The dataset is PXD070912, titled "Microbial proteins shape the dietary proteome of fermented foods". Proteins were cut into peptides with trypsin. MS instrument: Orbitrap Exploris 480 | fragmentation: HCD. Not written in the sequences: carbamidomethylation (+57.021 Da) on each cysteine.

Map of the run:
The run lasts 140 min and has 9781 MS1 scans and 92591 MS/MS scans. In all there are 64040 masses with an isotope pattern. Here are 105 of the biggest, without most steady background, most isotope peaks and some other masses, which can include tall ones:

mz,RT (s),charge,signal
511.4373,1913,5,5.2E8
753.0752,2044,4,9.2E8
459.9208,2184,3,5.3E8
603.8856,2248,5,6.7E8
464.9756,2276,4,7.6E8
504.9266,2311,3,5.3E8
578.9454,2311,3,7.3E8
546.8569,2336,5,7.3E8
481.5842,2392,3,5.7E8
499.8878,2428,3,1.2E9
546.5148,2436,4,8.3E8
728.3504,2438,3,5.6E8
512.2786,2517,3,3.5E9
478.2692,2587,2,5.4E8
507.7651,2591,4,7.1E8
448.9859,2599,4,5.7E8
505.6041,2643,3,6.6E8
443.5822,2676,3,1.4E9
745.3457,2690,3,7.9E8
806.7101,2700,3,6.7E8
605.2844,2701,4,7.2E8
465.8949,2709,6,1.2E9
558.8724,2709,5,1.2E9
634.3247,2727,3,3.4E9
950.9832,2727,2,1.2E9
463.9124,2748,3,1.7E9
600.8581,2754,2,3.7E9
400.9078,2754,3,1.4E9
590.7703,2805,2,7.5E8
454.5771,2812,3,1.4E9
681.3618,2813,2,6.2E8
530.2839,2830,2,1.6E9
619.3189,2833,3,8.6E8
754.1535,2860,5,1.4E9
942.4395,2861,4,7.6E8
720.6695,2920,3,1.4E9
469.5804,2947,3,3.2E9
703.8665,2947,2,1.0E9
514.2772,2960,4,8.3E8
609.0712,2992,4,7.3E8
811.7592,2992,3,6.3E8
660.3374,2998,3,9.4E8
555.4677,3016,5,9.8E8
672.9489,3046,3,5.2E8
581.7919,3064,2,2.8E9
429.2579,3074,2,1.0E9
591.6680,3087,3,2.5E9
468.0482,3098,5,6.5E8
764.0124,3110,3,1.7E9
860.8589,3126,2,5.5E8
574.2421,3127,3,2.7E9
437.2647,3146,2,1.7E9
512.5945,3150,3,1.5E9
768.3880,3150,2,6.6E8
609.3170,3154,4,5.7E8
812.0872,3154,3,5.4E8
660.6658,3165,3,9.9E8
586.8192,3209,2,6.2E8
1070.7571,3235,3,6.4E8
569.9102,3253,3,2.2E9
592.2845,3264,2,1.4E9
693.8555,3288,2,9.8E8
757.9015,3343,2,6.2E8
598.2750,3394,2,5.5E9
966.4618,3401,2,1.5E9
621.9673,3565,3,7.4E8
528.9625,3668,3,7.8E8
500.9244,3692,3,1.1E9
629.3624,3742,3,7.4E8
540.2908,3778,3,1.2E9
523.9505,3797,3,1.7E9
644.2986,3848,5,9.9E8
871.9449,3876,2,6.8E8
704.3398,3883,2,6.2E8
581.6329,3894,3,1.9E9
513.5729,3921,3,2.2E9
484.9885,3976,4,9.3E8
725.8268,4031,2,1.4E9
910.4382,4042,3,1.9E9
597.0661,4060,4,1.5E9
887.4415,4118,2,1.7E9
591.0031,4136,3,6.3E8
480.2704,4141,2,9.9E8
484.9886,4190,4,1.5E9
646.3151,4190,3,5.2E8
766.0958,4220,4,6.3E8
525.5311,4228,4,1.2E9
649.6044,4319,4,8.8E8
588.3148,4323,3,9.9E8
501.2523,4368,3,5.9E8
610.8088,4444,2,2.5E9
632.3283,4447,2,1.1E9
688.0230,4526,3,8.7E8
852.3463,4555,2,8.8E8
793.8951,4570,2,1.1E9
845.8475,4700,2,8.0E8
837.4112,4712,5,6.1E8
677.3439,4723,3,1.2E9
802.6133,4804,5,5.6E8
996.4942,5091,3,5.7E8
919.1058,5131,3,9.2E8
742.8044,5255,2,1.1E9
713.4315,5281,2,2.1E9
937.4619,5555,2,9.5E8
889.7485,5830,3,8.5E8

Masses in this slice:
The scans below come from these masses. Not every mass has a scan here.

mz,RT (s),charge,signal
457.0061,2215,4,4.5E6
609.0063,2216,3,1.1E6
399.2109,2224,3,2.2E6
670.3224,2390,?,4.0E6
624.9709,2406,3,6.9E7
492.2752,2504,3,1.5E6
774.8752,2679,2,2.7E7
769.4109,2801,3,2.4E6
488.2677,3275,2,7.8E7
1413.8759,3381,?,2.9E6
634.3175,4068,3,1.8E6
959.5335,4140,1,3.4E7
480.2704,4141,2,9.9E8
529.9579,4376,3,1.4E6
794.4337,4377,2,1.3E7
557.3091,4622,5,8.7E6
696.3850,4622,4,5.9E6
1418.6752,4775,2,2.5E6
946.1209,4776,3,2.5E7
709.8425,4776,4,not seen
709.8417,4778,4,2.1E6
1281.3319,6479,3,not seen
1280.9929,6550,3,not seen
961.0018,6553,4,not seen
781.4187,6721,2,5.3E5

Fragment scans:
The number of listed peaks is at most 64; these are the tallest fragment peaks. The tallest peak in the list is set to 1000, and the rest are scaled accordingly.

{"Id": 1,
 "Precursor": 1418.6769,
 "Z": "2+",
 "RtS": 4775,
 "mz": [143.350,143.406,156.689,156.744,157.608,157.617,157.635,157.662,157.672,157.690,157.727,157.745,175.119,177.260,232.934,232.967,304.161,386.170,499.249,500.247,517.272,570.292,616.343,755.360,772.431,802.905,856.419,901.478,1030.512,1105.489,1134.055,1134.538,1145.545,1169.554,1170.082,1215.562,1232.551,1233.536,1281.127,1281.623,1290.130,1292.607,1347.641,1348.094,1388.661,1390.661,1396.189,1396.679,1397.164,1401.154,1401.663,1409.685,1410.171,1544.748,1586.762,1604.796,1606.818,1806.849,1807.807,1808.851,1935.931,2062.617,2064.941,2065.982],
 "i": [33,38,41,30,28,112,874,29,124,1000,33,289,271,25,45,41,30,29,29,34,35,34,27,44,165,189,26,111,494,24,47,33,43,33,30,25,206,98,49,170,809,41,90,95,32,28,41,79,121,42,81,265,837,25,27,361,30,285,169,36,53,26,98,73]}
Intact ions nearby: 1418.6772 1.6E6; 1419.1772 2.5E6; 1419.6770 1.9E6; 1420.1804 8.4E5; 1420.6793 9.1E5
Likeliest peptide: AADQIAGQTFNDVGRFDEEGVVNVER (prob. 0.99)
Identified fragments: 175.119 [y1], 304.161 [y2], 517.272 [y4], 616.343 [y5], 772.431 [y7], 901.478 [y8], 1030.512 [y9], 1145.545 [y10], 1292.607 [y11], 1604.796 [y14], 802.905 [y14(2+)], 1134.055 [y20(2+)], 1169.554 [y21(2+)], 1290.130 [y23(2+)], 1347.641 [y24(2+)], 386.170 [b4], 499.249 [b5], 570.292 [b6], 755.360 [b8], 856.419 [b9], 1232.551 [b12], 1388.661 [b14], 1544.748 [b15], 1806.849 [b17], 2064.941 [b19], 500.247 [y4-17], 1586.762 [y14-18], 1281.127 [y23-18(2+)], 1281.623 [y23-17(2+)], 1409.685 [p-18(2+)], 1410.171 [p-17(2+)]

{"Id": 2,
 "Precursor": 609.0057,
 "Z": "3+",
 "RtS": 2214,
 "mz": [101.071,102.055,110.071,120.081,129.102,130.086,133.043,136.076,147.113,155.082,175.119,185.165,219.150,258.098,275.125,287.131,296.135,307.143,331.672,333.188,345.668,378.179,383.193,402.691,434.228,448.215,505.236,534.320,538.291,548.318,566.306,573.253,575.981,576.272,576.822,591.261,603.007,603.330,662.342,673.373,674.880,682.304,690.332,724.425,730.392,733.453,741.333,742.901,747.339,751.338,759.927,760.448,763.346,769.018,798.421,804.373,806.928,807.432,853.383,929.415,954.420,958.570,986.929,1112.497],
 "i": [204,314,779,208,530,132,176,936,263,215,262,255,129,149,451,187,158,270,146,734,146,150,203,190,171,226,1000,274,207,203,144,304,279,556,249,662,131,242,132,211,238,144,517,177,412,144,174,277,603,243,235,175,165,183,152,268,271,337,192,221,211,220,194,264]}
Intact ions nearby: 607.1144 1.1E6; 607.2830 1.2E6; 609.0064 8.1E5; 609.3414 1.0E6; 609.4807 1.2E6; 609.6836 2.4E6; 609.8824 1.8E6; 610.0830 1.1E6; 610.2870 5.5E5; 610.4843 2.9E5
Likeliest peptide: VLQHRVPAGHGPVVACK (prob. 0.99)
Identified fragments: 147.113 [y1], 307.143 [y2], 378.179 [y3], 673.373 [y6], 730.392 [y7], 434.228 [y8(2+)], 742.901 [y14(2+)], 806.928 [y15(2+)], 538.291 [y15(3+)], 575.981 [y16(3+)], 733.453 [b6], 958.570 [b9], 548.318 [b10(2+)], 576.822 [b11(2+)], 674.880 [b13(2+)], 724.425 [b14(2+)], 759.927 [b15(2+)], 129.102 [y1-18], 130.086 [y1-17], 798.421 [y15-17(2+)], 185.165 [a2], 603.007 [p-18(3+)], 603.330 [p-17(3+)], 101.071 [Q immonium], 110.071 [H immonium], 133.043 [C(cam) immonium], 807.432 [y15(2+) 13C]
Another precursor seems to contribute: HHGTTGVNPGIDTHNQQHGTTGGYAGDTGR [z=5] - 175.119 [y1], 275.125 [b2], 333.188 [y3], 448.215 [y4], 505.236 [y5], 576.272 [y6], 591.261 [b6], 690.332 [b7], 804.373 [b8], 853.383 [y9], 1112.497 [y12]

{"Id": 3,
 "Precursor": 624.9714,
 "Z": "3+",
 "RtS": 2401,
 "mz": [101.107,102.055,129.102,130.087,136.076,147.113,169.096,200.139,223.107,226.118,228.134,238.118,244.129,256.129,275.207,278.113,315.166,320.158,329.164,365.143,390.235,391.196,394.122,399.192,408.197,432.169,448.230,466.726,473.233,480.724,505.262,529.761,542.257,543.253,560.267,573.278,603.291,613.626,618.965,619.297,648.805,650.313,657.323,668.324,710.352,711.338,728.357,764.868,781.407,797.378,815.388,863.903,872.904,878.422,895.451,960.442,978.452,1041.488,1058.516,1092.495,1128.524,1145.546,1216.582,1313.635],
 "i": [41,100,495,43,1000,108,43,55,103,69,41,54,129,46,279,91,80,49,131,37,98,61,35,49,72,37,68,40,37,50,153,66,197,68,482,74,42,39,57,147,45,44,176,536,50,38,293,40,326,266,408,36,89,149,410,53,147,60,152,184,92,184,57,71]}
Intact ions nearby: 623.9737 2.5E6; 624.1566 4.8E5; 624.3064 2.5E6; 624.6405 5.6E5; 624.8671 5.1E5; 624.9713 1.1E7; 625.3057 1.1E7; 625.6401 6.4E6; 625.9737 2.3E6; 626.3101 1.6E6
Likeliest peptide: no confident match

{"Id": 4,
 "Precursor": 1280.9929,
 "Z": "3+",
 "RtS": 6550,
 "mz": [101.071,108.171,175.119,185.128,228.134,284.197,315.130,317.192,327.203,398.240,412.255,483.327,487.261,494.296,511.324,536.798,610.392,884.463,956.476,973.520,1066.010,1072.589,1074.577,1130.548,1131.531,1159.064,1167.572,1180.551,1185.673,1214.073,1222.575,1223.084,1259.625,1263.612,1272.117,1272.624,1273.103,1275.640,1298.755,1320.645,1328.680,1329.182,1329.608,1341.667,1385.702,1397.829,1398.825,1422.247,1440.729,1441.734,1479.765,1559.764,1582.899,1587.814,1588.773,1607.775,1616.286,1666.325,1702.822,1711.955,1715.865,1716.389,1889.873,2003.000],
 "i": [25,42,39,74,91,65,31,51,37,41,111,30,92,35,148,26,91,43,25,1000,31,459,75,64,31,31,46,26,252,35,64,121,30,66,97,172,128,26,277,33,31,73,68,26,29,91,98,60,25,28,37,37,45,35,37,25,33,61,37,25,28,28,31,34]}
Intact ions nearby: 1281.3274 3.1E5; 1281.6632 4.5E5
Likeliest peptide: ALVQVVNCN[Deamidated]GERVFDGELQEGQVLIVPQNFAVAAR (prob. 0.80)
Identified fragments: 175.119 [y1], 317.192 [y3], 973.520 [y9], 487.261 [y9(2+)], 1072.589 [y10], 536.798 [y10(2+)], 1185.673 [y11], 1298.755 [y12], 1397.829 [y13], 1582.899 [y15], 1711.955 [y16], 1616.286 [y29(2+)], 185.128 [b2], 284.197 [b3], 412.255 [b4], 511.324 [b5], 610.392 [b6], 884.463 [b8], 1341.667 [b12], 1440.729 [b13], 1587.814 [b14], 1702.822 [b15], 1222.575 [b22(2+)], 1272.117 [b23(2+)], 1607.775 [y29-17(2+)], 494.296 [b5-17], 1214.073 [b22-17(2+)], 1263.612 [b23-17(2+)], 483.327 [a5], 228.134 [int. VQ], 315.130 [int. QEG], 327.203 [int. VQV], 398.240 [int. GQVL], 101.071 [Q immonium], 1223.084 [b22(2+) 13C], 1272.624 [b23(2+) 13C], 1398.825 [y13 13C], 1441.734 [b13 13C]

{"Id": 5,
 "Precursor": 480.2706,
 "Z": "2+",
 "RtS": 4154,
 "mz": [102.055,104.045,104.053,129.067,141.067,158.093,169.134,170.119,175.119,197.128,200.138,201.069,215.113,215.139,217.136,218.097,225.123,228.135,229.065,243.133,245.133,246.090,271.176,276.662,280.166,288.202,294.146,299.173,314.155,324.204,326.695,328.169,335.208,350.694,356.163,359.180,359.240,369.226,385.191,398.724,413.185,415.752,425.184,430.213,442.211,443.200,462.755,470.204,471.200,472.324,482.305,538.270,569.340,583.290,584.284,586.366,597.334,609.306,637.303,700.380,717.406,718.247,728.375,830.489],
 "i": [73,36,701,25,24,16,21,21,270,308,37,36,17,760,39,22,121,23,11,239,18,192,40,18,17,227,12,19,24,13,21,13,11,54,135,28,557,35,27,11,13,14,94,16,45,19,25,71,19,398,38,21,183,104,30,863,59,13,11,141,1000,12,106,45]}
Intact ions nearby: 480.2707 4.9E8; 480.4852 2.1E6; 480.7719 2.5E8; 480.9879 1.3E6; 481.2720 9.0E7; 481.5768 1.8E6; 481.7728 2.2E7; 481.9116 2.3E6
Likeliest peptide: ELMNLAIR (prob. 0.99)
Identified fragments: 175.119 [y1], 288.202 [y2], 359.240 [y3], 472.324 [y4], 586.366 [y5], 717.406 [y6], 830.489 [y7], 415.752 [y7(2+)], 243.133 [b2], 158.093 [y1-17], 271.176 [y2-17], 569.340 [y5-17], 700.380 [y6-17], 350.694 [y6-17(2+)], 225.123 [b2-18], 356.163 [b3-18], 470.204 [b4-18], 583.290 [b5-18], 102.055 [a1], 215.139 [a2], 200.138 [int. NL-28], 217.136 [int. LM-28], 218.097 [int. MN-28], 228.135 [int. NL], 245.133 [int. LM], 246.090 [int. MN], 299.173 [int. NLA], 430.213 [int. MNLA], 104.053 [M immonium]

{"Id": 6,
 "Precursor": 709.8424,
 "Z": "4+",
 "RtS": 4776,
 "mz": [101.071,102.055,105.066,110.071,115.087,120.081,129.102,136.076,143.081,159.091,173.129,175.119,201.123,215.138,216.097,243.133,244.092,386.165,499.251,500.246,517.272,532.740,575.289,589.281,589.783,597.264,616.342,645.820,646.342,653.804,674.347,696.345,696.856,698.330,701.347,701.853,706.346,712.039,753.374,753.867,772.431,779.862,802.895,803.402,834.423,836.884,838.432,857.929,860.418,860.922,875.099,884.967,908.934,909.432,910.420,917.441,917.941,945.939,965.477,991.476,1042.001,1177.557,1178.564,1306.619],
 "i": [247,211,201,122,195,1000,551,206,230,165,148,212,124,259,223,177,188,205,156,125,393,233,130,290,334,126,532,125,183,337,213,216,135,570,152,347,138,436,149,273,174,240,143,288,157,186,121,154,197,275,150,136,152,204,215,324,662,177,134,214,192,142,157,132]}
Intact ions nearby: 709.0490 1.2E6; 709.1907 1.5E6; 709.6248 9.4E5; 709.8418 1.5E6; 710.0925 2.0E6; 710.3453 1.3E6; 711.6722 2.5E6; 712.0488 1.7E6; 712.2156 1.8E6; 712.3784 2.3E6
Same neutral mass as scan 1, in a different charge state and at about the same time. Recurring here: that scan's b4, b5, y1, y4, y5 and y7.
Likeliest peptide: AADQIAGQTFNDVGRFDEEGVVNVER (prob. 0.90)
Identified fragments: 175.119 [y1], 517.272 [y4], 616.342 [y5], 772.431 [y7], 753.374 [y13(2+)], 860.418 [y15(2+)], 917.441 [y16(2+)], 143.081 [b2], 386.165 [b4], 499.251 [b5], 500.246 [y4-17], 908.934 [y16-17(2+)], 115.087 [a2], 101.071 [Q immonium], 102.055 [E immonium], 120.081 [F immonium], 860.922 [y15(2+) 13C], 909.432 [y16-17(2+) 13C], 917.941 [y16(2+) 13C]

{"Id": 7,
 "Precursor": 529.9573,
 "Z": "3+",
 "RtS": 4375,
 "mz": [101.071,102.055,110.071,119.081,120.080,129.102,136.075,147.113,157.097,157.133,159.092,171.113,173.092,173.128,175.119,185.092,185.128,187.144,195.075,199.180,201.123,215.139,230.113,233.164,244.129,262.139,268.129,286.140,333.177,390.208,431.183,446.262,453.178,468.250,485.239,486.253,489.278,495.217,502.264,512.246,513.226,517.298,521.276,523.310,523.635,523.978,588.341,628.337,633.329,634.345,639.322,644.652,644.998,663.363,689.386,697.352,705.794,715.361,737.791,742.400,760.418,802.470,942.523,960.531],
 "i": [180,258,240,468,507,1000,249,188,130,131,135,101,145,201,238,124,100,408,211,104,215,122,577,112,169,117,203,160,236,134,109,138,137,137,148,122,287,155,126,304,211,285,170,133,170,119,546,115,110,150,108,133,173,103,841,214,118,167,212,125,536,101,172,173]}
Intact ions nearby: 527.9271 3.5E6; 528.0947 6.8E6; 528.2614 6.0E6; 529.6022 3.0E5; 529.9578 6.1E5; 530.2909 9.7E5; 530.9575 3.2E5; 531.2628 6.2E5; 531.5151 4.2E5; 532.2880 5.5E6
Likeliest peptide: TQPSTISLATAAIADK (prob. 0.99)
Identified fragments: 147.113 [y1], 262.139 [y2], 333.177 [y3], 446.262 [y4], 517.298 [y5], 588.341 [y6], 689.386 [y7], 760.418 [y8], 960.531 [y10], 230.113 [b2], 628.337 [b6], 715.361 [b7], 129.102 [y1-18], 244.129 [y2-18], 742.400 [y8-18], 942.523 [y10-18], 697.352 [b7-18], 268.129 [int. PST-18], 286.140 [int. PST], 486.253 [int. PSTIS], 101.071 [Q immonium]

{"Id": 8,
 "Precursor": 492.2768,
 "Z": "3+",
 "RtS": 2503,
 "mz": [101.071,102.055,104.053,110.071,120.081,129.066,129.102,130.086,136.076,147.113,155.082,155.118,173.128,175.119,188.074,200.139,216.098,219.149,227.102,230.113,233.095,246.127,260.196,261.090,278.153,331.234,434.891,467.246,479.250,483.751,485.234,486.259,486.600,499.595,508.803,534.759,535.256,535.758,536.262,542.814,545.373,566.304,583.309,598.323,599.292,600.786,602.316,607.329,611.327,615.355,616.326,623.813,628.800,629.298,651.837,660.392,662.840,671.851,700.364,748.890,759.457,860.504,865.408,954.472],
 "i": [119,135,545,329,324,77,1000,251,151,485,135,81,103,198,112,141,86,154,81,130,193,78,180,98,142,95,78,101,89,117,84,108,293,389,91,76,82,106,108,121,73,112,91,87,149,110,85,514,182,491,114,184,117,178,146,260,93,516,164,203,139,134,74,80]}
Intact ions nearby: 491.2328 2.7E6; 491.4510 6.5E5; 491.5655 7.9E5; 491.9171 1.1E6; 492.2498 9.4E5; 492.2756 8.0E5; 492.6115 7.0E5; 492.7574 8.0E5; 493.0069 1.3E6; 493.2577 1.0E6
Likeliest peptide: KDDQKTVDTALLK (prob. 0.99)
Identified fragments: 147.113 [y1], 260.196 [y2], 660.392 [y6], 759.457 [y7], 860.504 [y8], 129.102 [y1-18], 130.086 [y1-17], 227.102 [b2-17], 486.600 [p-17(3+)], 101.071 [Q immonium]

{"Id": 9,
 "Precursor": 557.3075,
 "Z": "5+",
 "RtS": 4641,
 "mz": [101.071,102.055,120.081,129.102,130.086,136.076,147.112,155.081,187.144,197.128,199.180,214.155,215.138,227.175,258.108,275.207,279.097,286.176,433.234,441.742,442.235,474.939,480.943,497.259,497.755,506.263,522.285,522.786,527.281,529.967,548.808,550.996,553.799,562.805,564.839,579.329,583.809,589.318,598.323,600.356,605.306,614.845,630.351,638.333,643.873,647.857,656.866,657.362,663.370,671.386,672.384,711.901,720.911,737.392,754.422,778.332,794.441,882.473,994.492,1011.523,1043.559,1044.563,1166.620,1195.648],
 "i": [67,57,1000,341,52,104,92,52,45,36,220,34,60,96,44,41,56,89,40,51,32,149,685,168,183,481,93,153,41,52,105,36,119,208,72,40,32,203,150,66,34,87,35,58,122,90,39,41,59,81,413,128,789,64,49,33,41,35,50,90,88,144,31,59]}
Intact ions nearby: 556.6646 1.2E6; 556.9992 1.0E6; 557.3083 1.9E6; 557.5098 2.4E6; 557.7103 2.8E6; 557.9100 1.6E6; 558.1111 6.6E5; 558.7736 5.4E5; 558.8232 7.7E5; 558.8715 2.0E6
Likeliest peptide: QIERQVQELAFPGSAQDVERLLKK (prob. 0.99)
Identified fragments: 147.112 [y1], 275.207 [y2], 564.839 [y9(2+)], 600.356 [y10(2+)], 643.873 [y11(2+)], 672.384 [y12(2+)], 720.911 [y13(2+)], 480.943 [y13(3+)], 794.441 [y14(2+)], 529.967 [y14(3+)], 754.422 [b6], 882.473 [b7], 441.742 [b7(2+)], 1011.523 [b8], 506.263 [b8(2+)], 562.805 [b9(2+)], 1195.648 [b10], 598.323 [b10(2+)], 129.102 [y1-18], 130.086 [y1-17], 711.901 [y13-18(2+)], 737.392 [b6-17], 994.492 [b8-17], 497.259 [b8-18(2+)], 497.755 [b8-17(2+)], 553.799 [b9-18(2+)], 589.318 [b10-18(2+)], 101.071 [a1], 214.155 [a2], 155.081 [int. PG], 199.180 [int. LL-28], 227.175 [int. LL], 258.108 [int. QE], 102.055 [E immonium], 120.081 [F immonium]

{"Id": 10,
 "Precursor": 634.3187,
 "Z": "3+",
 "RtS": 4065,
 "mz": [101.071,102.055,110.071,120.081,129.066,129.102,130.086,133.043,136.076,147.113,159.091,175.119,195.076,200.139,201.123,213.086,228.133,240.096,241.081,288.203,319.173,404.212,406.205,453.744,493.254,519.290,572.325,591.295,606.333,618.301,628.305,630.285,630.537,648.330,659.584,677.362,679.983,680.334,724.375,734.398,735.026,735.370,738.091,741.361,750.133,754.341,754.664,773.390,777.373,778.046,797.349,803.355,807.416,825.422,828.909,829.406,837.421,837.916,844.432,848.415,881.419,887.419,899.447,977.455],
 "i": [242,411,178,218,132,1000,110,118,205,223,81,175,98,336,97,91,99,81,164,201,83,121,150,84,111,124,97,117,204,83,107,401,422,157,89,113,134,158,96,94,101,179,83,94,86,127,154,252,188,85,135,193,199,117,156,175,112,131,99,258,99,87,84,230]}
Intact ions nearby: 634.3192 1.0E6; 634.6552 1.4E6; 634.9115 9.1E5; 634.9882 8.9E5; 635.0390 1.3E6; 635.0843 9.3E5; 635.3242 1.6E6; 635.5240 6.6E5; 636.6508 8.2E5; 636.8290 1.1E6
Likeliest peptide: AHSLPFATVEAEEISGSR (prob. 0.99)
Identified fragments: 175.119 [y1], 319.173 [y3], 406.205 [y4], 519.290 [y5], 648.330 [y6], 777.373 [y7], 848.415 [y8], 977.455 [y9], 724.375 [b7], 825.422 [b8], 837.916 [y16-18(2+)], 807.416 [b8-18], 404.212 [b8-18(2+)], 453.744 [b9-18(2+)], 618.301 [b12-18(2+)], 102.055 [E immonium], 110.071 [H immonium], 120.081 [F immonium]

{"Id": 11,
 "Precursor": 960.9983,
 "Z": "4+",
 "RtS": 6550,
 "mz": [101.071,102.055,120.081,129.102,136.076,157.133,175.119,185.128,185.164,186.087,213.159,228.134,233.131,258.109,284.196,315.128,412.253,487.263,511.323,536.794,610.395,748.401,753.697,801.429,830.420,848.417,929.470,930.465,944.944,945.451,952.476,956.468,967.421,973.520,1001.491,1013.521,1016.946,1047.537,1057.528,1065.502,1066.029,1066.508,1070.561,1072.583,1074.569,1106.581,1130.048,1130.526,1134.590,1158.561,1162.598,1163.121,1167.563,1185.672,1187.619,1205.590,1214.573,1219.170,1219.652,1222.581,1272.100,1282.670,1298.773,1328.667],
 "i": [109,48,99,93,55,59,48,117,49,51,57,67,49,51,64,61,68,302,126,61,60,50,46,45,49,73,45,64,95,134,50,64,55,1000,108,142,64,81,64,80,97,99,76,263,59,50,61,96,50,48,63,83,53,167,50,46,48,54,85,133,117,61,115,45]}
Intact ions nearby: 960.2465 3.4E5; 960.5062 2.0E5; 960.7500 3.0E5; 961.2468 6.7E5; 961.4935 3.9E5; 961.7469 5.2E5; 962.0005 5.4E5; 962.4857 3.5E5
Likeliest peptide: ALVQVVNCN[Deamidated]GERVFDGELQEGQVLIVPQNFAVAAR (prob. 0.80) or ALVQVVN[Deamidated]CNGERVFDGELQEGQVLIVPQNFAVAAR (prob. 0.15)
The fragments leave the site open.
Identified fragments (top candidate): 175.119 [y1], 748.401 [y7], 973.520 [y9], 487.263 [y9(2+)], 1072.583 [y10], 536.794 [y10(2+)], 1185.672 [y11], 1298.773 [y12], 185.128 [b2], 284.196 [b3], 412.253 [b4], 511.323 [b5], 610.395 [b6], 944.944 [b17(2+)], 1001.491 [b18(2+)], 1065.502 [b19(2+)], 1130.048 [b20(2+)], 1158.561 [b21(2+)], 1222.581 [b22(2+)], 1272.100 [b23(2+)], 1328.667 [b24(2+)], 1167.563 [b11-18], 157.133 [a2], 185.164 [int. LV-28], 186.087 [int. GQ], 213.159 [int. LV], 228.134 [int. VQ], 258.109 [int. QE], 315.128 [int. QEG], 101.071 [Q immonium], 102.055 [E immonium], 120.081 [F immonium], 945.451 [b17(2+) 13C]

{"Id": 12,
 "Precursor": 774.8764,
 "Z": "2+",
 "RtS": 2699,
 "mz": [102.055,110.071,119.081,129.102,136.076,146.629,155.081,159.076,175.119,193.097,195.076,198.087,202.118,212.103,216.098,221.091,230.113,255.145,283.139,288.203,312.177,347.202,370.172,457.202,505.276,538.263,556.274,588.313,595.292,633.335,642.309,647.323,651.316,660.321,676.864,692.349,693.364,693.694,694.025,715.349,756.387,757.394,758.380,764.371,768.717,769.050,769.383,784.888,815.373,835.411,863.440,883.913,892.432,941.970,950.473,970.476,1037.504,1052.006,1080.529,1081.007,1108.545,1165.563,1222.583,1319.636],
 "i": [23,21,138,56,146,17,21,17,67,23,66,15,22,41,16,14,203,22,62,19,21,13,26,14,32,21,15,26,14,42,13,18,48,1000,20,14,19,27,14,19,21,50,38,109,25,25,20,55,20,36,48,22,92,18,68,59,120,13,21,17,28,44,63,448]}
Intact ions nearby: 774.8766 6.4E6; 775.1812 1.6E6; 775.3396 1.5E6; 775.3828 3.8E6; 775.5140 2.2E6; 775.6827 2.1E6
Likeliest peptide: TQPGGASSVMQSAATR (prob. 0.99)
Identified fragments: 175.119 [y1], 347.202 [y3], 505.276 [y5], 633.335 [y6], 764.371 [y7], 863.440 [y8], 950.473 [y9], 1037.504 [y10], 1108.545 [y11], 1165.563 [y12], 1222.583 [y13], 1319.636 [y14], 660.321 [y14(2+)], 230.113 [b2], 651.316 [y14-18(2+)], 715.349 [y15-18(2+)], 212.103 [b2-18], 202.118 [a2], 155.081 [int. PG], 159.076 [int. AS], 198.087 [int. QS-18], 216.098 [int. QS], 283.139 [int. QPG], 370.172 [int. PGGAS], 457.202 [int. PGGASS]

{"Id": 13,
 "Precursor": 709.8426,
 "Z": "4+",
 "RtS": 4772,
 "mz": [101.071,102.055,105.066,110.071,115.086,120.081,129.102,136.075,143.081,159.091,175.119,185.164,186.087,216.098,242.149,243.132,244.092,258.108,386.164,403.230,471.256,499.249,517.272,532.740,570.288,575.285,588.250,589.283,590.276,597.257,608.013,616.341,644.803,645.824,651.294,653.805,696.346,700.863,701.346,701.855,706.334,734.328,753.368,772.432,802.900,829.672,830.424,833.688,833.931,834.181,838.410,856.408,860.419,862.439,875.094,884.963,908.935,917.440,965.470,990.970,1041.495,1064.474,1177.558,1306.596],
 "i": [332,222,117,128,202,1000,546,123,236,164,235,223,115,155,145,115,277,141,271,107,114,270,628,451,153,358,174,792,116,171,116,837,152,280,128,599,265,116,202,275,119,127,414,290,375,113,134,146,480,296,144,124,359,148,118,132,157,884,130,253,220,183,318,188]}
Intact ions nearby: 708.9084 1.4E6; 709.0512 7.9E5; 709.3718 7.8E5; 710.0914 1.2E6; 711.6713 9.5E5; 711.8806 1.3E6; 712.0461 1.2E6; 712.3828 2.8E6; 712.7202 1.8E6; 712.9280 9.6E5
Same precursor as scan 6 and at about the same time. Recurring here: that scan's b5, y1, y4, y5, y7, y13(2+), y15(2+) and y16(2+).
Likeliest peptide: AADQIAGQTFNDVGRFDEEGVVNVER (prob. 0.99)
Identified fragments: 175.119 [y1], 403.230 [y3], 517.272 [y4], 616.341 [y5], 772.432 [y7], 753.368 [y13(2+)], 802.900 [y14(2+)], 860.419 [y15(2+)], 917.440 [y16(2+)], 990.970 [y17(2+)], 1041.495 [y18(2+)], 143.081 [b2], 258.108 [b3], 386.164 [b4], 499.249 [b5], 570.288 [b6], 856.408 [b9], 908.935 [y16-17(2+)], 838.410 [b9-18], 115.086 [a2], 471.256 [a5], 186.087 [int. GQ], 216.098 [int. DQ-28], 242.149 [int. QI], 244.092 [int. DQ], 101.071 [Q immonium], 102.055 [E immonium], 120.081 [F immonium]

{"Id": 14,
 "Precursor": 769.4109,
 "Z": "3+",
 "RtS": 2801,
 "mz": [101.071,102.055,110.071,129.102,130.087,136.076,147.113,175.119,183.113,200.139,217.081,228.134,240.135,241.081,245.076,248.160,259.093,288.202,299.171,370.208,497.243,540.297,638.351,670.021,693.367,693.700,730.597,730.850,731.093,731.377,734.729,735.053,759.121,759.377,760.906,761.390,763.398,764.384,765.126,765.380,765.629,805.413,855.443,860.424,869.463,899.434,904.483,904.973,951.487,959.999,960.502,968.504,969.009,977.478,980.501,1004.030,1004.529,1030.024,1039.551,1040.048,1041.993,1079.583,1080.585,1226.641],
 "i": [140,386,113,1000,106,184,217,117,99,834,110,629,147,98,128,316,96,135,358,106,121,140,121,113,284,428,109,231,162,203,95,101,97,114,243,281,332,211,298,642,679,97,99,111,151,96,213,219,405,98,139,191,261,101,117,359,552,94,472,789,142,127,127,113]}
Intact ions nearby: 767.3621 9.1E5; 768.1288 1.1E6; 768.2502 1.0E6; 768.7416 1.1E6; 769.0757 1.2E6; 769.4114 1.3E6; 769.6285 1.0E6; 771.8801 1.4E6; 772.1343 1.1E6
Likeliest peptide: NLAAQAKDATLEKGQQGYAVTK with an M+1 precursor (prob. 0.90)
Identified fragments: 147.113 [y1], 248.160 [y2], 638.351 [y6], 951.487 [y9], 1079.583 [y10], 540.297 [y10(2+)], 904.483 [y17(2+)], 968.504 [y18(2+)], 1004.030 [y19(2+)], 1039.551 [y20(2+)], 693.367 [y20(3+)], 228.134 [b2], 299.171 [b3], 370.208 [b4], 1226.641 [b12], 129.102 [y1-18], 130.087 [y1-17], 959.999 [y18-17(2+)], 200.139 [a2], 763.398 [p-17(3+)], 101.071 [Q immonium], 102.055 [E immonium], 136.076 [Y immonium], 693.700 [y20(3+) 13C], 960.502 [y18-17(2+) 13C], 969.009 [y18(2+) 13C], 1004.529 [y19(2+) 13C], 1040.048 [y20(2+) 13C], 1080.585 [y10 13C]

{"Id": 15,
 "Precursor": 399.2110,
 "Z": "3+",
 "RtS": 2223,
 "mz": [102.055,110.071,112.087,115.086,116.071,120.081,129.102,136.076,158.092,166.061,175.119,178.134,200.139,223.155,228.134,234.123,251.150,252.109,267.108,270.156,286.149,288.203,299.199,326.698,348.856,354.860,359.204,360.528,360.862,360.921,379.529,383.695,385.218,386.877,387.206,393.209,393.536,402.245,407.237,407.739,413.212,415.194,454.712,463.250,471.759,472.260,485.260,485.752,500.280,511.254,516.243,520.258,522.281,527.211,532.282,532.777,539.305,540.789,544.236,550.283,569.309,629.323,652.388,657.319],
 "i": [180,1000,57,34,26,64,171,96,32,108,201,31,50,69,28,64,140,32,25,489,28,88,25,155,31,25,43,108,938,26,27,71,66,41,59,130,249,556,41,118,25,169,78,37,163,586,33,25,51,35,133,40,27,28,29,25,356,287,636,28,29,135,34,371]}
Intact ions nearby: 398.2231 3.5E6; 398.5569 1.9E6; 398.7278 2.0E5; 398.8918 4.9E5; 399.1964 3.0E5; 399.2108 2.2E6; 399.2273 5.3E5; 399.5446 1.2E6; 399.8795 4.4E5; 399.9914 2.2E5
Likeliest peptide: REEELHNLR (prob. 0.99)
Identified fragments: 175.119 [y1], 288.203 [y2], 402.245 [y3], 539.305 [y4], 270.156 [y4(2+)], 652.388 [y5], 326.698 [y5(2+)], 520.258 [y8(2+)], 286.149 [b2], 415.194 [b3], 544.236 [b4], 657.319 [b5], 454.712 [b7(2+)], 511.254 [b8(2+)], 158.092 [y1-17], 385.218 [y3-17], 522.281 [y4-17], 527.211 [b4-17], 516.243 [a4], 629.323 [a5], 393.209 [p-18(3+)], 393.536 [p-17(3+)], 200.139 [int. NL-28], 223.155 [int. LH-28], 228.134 [int. NL], 251.150 [int. LH], 252.109 [int. HN], 102.055 [E immonium], 110.071 [H immonium], 112.087 [R-17 immonium]

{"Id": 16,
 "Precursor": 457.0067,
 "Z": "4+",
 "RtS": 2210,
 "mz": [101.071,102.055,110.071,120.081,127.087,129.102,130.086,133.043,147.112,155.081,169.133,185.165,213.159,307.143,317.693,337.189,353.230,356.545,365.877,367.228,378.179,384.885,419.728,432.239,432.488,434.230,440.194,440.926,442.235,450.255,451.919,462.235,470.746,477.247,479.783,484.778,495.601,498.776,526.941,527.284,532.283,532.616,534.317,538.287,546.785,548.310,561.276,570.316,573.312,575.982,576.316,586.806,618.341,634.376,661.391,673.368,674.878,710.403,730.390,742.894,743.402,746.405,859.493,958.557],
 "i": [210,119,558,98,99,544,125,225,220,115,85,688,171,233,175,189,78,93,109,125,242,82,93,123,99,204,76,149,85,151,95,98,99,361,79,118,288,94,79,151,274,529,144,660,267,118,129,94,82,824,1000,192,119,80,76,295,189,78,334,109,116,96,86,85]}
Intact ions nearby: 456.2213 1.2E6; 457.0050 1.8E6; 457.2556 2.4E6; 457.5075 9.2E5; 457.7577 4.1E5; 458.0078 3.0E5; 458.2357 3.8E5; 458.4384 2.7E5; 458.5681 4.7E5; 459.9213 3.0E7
Same neutral mass as scan 2, in a different charge state and at about the same time. Recurring here: scan 2's y2, y3, y6, y7, y8(2+), y14(2+), y15(3+) and y16(3+).
Likeliest peptide: VLQHRVPAGHGPVVACK (prob. 0.99)
Identified fragments: 147.112 [y1], 307.143 [y2], 378.179 [y3], 477.247 [y4], 576.316 [y5], 673.368 [y6], 337.189 [y6(2+)], 730.390 [y7], 434.230 [y8(2+)], 546.785 [y11(2+)], 742.894 [y14(2+)], 495.601 [y14(3+)], 538.287 [y15(3+)], 575.982 [y16(3+)], 432.239 [y16(4+)], 213.159 [b2], 634.376 [b5], 317.693 [b5(2+)], 367.228 [b6(2+)], 958.557 [b9], 479.783 [b9(2+)], 548.310 [b10(2+)], 365.877 [b10(3+)], 384.885 [b11(3+)], 674.878 [b13(2+)], 450.255 [b13(3+)], 129.102 [y1-18], 130.086 [y1-17], 185.165 [a2], 127.087 [int. GP-28], 155.081 [int. GP], 353.230 [int. RVP], 101.071 [Q immonium], 110.071 [H immonium], 133.043 [C(cam) immonium], 432.488 [y16(4+) 13C], 743.402 [y14(2+) 13C]

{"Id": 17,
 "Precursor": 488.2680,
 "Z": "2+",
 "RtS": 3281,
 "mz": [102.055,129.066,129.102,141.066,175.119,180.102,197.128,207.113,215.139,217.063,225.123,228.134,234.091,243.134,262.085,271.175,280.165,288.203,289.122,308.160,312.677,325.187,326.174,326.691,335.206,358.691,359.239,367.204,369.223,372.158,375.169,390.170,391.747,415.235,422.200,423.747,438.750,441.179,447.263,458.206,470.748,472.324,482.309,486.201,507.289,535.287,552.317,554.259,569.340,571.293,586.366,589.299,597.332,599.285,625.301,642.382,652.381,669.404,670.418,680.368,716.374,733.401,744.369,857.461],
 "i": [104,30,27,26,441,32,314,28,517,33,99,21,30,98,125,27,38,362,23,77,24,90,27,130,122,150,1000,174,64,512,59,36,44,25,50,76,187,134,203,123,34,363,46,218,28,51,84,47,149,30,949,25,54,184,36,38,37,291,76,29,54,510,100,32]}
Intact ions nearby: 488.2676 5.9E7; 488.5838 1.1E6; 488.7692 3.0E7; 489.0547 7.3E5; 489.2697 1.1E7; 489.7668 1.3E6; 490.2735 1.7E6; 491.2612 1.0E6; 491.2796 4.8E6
Relative to scan 5, the neutral mass is about 15.99 Da heavier. The peaks in common include scan 5's b2, y1, y2, y3, y4 and y5. Moved by the same mass, divided by the ion's charge: scan 5's y6 to 733.401, y7(2+) to 423.747.
Likeliest peptide: ELM[Oxidation]NLAIR (prob. 0.99)
Identified fragments: 175.119 [y1], 288.203 [y2], 359.239 [y3], 472.324 [y4], 586.366 [y5], 733.401 [y6], 367.204 [y6(2+)], 423.747 [y7(2+)], 243.134 [b2], 390.170 [b3], 271.175 [y2-17], 569.340 [y5-17], 669.404 [y6-64], 716.374 [y6-17], 335.206 [y6-64(2+)], 358.691 [y6-17(2+)], 391.747 [y7-64(2+)], 415.235 [y7-17(2+)], 225.123 [b2-18], 372.158 [b3-18], 486.201 [b4-18], 599.285 [b5-18], 102.055 [a1], 215.139 [a2], 228.134 [int. NL], 234.091 [int. M[Oxidation]N-28], 262.085 [int. M[Oxidation]N], 375.169 [int. LM[Oxidation]N]

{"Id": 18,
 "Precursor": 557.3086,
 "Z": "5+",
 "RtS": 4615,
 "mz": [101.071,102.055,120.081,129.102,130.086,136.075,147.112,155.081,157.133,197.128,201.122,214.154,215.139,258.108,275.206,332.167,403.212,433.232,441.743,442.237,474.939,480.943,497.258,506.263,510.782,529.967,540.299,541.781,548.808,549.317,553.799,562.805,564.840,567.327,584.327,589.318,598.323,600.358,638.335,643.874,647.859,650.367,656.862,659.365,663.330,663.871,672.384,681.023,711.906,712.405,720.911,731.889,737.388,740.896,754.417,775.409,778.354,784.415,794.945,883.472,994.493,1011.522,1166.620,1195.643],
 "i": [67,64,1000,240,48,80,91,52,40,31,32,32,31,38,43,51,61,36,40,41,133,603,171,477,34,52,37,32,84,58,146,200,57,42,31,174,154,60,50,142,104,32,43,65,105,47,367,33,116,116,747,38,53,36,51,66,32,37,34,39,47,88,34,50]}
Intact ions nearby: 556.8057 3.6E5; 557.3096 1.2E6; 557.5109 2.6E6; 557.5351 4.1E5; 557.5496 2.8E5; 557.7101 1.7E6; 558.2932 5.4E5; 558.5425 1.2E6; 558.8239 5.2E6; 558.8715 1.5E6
The same precursor as scan 9 and at about the same time. Shared peaks include scan 9's y2, y9(2+), y10(2+), y11(2+), y12(2+), y13(2+), y13(3+) and y14(3+).
Likeliest peptide: QIERQVQELAFPGSAQDVERLLKK (prob. 0.99)
Identified fragments: 147.112 [y1], 275.206 [y2], 564.840 [y9(2+)], 600.358 [y10(2+)], 643.874 [y11(2+)], 672.384 [y12(2+)], 720.911 [y13(2+)], 480.943 [y13(3+)], 529.967 [y14(3+)], 754.417 [b6], 441.743 [b7(2+)], 1011.522 [b8], 506.263 [b8(2+)], 562.805 [b9(2+)], 1195.643 [b10], 598.323 [b10(2+)], 129.102 [y1-18], 130.086 [y1-17], 663.871 [y12-17(2+)], 711.906 [y13-18(2+)], 737.388 [b6-17], 433.232 [b7-17(2+)], 994.493 [b8-17], 497.258 [b8-18(2+)], 553.799 [b9-18(2+)], 589.318 [b10-18(2+)], 101.071 [a1], 214.154 [a2], 155.081 [int. PG], 258.108 [int. QE], 102.055 [E immonium], 120.081 [F immonium], 712.405 [y13-18(2+) 13C]

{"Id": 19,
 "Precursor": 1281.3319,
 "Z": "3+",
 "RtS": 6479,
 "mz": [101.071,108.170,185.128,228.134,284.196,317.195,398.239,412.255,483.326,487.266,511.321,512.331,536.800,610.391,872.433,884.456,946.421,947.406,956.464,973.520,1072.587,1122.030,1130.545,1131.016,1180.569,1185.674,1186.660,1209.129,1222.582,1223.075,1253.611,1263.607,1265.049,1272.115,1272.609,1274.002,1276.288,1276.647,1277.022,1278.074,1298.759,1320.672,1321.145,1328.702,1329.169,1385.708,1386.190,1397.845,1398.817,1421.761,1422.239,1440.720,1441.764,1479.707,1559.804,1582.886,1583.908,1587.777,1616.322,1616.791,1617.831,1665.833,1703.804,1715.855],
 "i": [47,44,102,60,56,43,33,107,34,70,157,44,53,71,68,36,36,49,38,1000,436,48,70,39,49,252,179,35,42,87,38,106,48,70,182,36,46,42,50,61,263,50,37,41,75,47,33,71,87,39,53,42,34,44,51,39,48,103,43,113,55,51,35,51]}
Likeliest peptide: ALVQVVNCN[Deamidated]GERVFDGELQEGQVLIVPQNFAVAAR with an M+1 precursor (prob. 0.40) or ALVQVVNCN[Deamidated]GERVFDGELQ[Deamidated]EGQVLIVPQNFAVAAR (prob. 0.25) or ALVQVVNCN[Deamidated]GERVFDGELQEGQ[Deamidated]VLIVPQNFAVAAR (prob. 0.15) or ALVQVVN[Deamidated]CN[Deamidated]GERVFDGELQEGQVLIVPQNFAVAAR (prob. 0.05)
Identified fragments (top candidate): 317.195 [y3], 973.520 [y9], 487.266 [y9(2+)], 1072.587 [y10], 536.800 [y10(2+)], 1185.674 [y11], 1298.759 [y12], 1397.845 [y13], 1582.886 [y15], 1328.702 [y24(2+)], 1421.761 [y26(2+)], 1616.322 [y29(2+)], 1665.833 [y30(2+)], 185.128 [b2], 284.196 [b3], 412.255 [b4], 511.321 [b5], 610.391 [b6], 884.456 [b8], 1440.720 [b13], 1587.777 [b14], 1222.582 [b22(2+)], 1272.115 [b23(2+)], 1263.607 [b23-17(2+)], 483.326 [a5], 1559.804 [a14], 228.134 [int. VQ], 398.239 [int. GQVL], 101.071 [Q immonium], 1223.075 [b22(2+) 13C], 1272.609 [b23(2+) 13C]

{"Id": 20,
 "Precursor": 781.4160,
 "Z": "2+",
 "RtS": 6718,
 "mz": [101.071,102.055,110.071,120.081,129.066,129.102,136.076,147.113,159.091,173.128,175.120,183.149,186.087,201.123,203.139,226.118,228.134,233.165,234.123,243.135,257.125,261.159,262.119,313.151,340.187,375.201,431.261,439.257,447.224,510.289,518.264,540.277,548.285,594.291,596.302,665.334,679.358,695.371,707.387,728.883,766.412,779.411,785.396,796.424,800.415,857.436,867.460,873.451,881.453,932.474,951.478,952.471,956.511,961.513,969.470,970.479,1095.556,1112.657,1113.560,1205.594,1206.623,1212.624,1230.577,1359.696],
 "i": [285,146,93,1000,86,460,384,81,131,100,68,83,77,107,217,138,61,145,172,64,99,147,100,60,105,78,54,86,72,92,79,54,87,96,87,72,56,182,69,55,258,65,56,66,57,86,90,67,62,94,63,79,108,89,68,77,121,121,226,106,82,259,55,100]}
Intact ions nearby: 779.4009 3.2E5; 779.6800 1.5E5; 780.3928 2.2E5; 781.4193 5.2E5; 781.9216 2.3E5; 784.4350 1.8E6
Likeliest peptide: AGQPIEVAPSYVFLA (prob. 0.99)
Identified fragments: 203.139 [y2], 796.424 [y7], 867.460 [y8], 129.066 [b2], 257.125 [b3], 596.302 [b6], 695.371 [b7], 766.412 [b8], 1113.560 [b11], 1212.624 [b12], 1359.696 [b13], 932.474 [b10-18], 101.071 [a2], 186.087 [int. GQ], 226.118 [int. QP], 233.165 [int. FL-28], 243.135 [int. IE], 261.159 [int. FL], 340.187 [int. PIE], 439.257 [int. PIEV], 447.224 [int. PSYV], 510.289 [int. PIEVA], 594.291 [int. PSYVF], 102.055 [E immonium], 120.081 [F immonium], 136.076 [Y immonium]

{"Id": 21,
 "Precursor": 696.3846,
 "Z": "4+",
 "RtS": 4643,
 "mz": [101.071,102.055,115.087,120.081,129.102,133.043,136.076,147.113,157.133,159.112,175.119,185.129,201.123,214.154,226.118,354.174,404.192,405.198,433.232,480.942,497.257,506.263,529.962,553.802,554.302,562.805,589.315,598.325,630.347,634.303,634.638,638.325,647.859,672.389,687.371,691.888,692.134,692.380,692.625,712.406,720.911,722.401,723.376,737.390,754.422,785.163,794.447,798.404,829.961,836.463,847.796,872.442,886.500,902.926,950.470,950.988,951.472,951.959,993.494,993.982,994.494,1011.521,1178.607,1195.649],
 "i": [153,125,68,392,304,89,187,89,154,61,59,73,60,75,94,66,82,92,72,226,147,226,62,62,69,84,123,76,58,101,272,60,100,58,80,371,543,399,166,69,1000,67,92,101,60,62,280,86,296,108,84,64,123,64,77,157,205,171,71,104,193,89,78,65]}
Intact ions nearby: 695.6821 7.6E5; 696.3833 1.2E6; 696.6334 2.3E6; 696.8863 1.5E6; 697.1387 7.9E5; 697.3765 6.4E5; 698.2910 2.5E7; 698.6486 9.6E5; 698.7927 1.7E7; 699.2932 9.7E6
Same neutral mass as scan 18, at another charge and at about the same time. The peaks in common include scan 18's b9(2+), b10, b10(2+), y1, y12(2+), y13(2+), y13(3+) and y14(3+).
Likeliest peptide: QIERQVQELAFPGSAQDVERLLKK (prob. 0.90)
Identified fragments: 147.113 [y1], 672.389 [y12(2+)], 720.911 [y13(2+)], 480.942 [y13(3+)], 794.447 [y14(2+)], 529.962 [y14(3+)], 829.961 [y15(2+)], 886.500 [y16(2+)], 847.796 [y22(3+)], 754.422 [b6], 1011.521 [b8], 506.263 [b8(2+)], 562.805 [b9(2+)], 1195.649 [b10], 598.325 [b10(2+)], 129.102 [y1-18], 712.406 [y13-17(2+)], 638.325 [b5-17], 737.390 [b6-17], 433.232 [b7-17(2+)], 994.494 [b8-17], 497.257 [b8-18(2+)], 553.802 [b9-18(2+)], 1178.607 [b10-17], 589.315 [b10-18(2+)], 101.071 [a1], 214.154 [a2], 691.888 [p-18(4+)], 692.134 [p-17(4+)], 157.133 [int. LA-28], 185.129 [int. LA], 102.055 [E immonium], 120.081 [F immonium], 554.302 [b9-18(2+) 13C], 692.380 [p-17(4+) 13C]

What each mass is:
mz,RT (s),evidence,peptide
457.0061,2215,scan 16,VLQHRVPAGHGPVVACK
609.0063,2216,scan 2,VLQHRVPAGHGPVVACK
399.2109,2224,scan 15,REEELHNLR
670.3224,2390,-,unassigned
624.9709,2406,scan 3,unassigned
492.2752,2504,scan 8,KDDQKTVDTALLK
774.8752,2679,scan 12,TQPGGASSVMQSAATR
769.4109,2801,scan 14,NLAAQAKDATLEKGQQGYAVTK with an M+1 precursor
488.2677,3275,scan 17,ELM[Oxidation]NLAIR
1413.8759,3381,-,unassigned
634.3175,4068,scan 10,AHSLPFATVEAEEISGSR
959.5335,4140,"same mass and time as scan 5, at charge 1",ELMNLAIR
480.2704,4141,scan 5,ELMNLAIR
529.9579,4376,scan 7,TQPSTISLATAAIADK
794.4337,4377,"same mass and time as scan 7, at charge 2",TQPSTISLATAAIADK
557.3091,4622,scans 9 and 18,QIERQVQELAFPGSAQDVERLLKK
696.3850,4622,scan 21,QIERQVQELAFPGSAQDVERLLKK
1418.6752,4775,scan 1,AADQIAGQTFNDVGRFDEEGVVNVER
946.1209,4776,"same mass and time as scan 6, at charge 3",AADQIAGQTFNDVGRFDEEGVVNVER
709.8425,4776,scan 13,AADQIAGQTFNDVGRFDEEGVVNVER
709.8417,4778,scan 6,AADQIAGQTFNDVGRFDEEGVVNVER
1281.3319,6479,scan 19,ALVQVVNCN[Deamidated]GERVFDGELQEGQVLIVPQNFAVAAR with an M+1 precursor (modification uncertain)
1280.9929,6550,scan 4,ALVQVVNCN[Deamidated]GERVFDGELQEGQVLIVPQNFAVAAR (uncertain)
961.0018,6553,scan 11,ALVQVVNCN[Deamidated]GERVFDGELQEGQVLIVPQNFAVAAR (site uncertain)
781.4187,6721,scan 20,AGQPIEVAPSYVFLA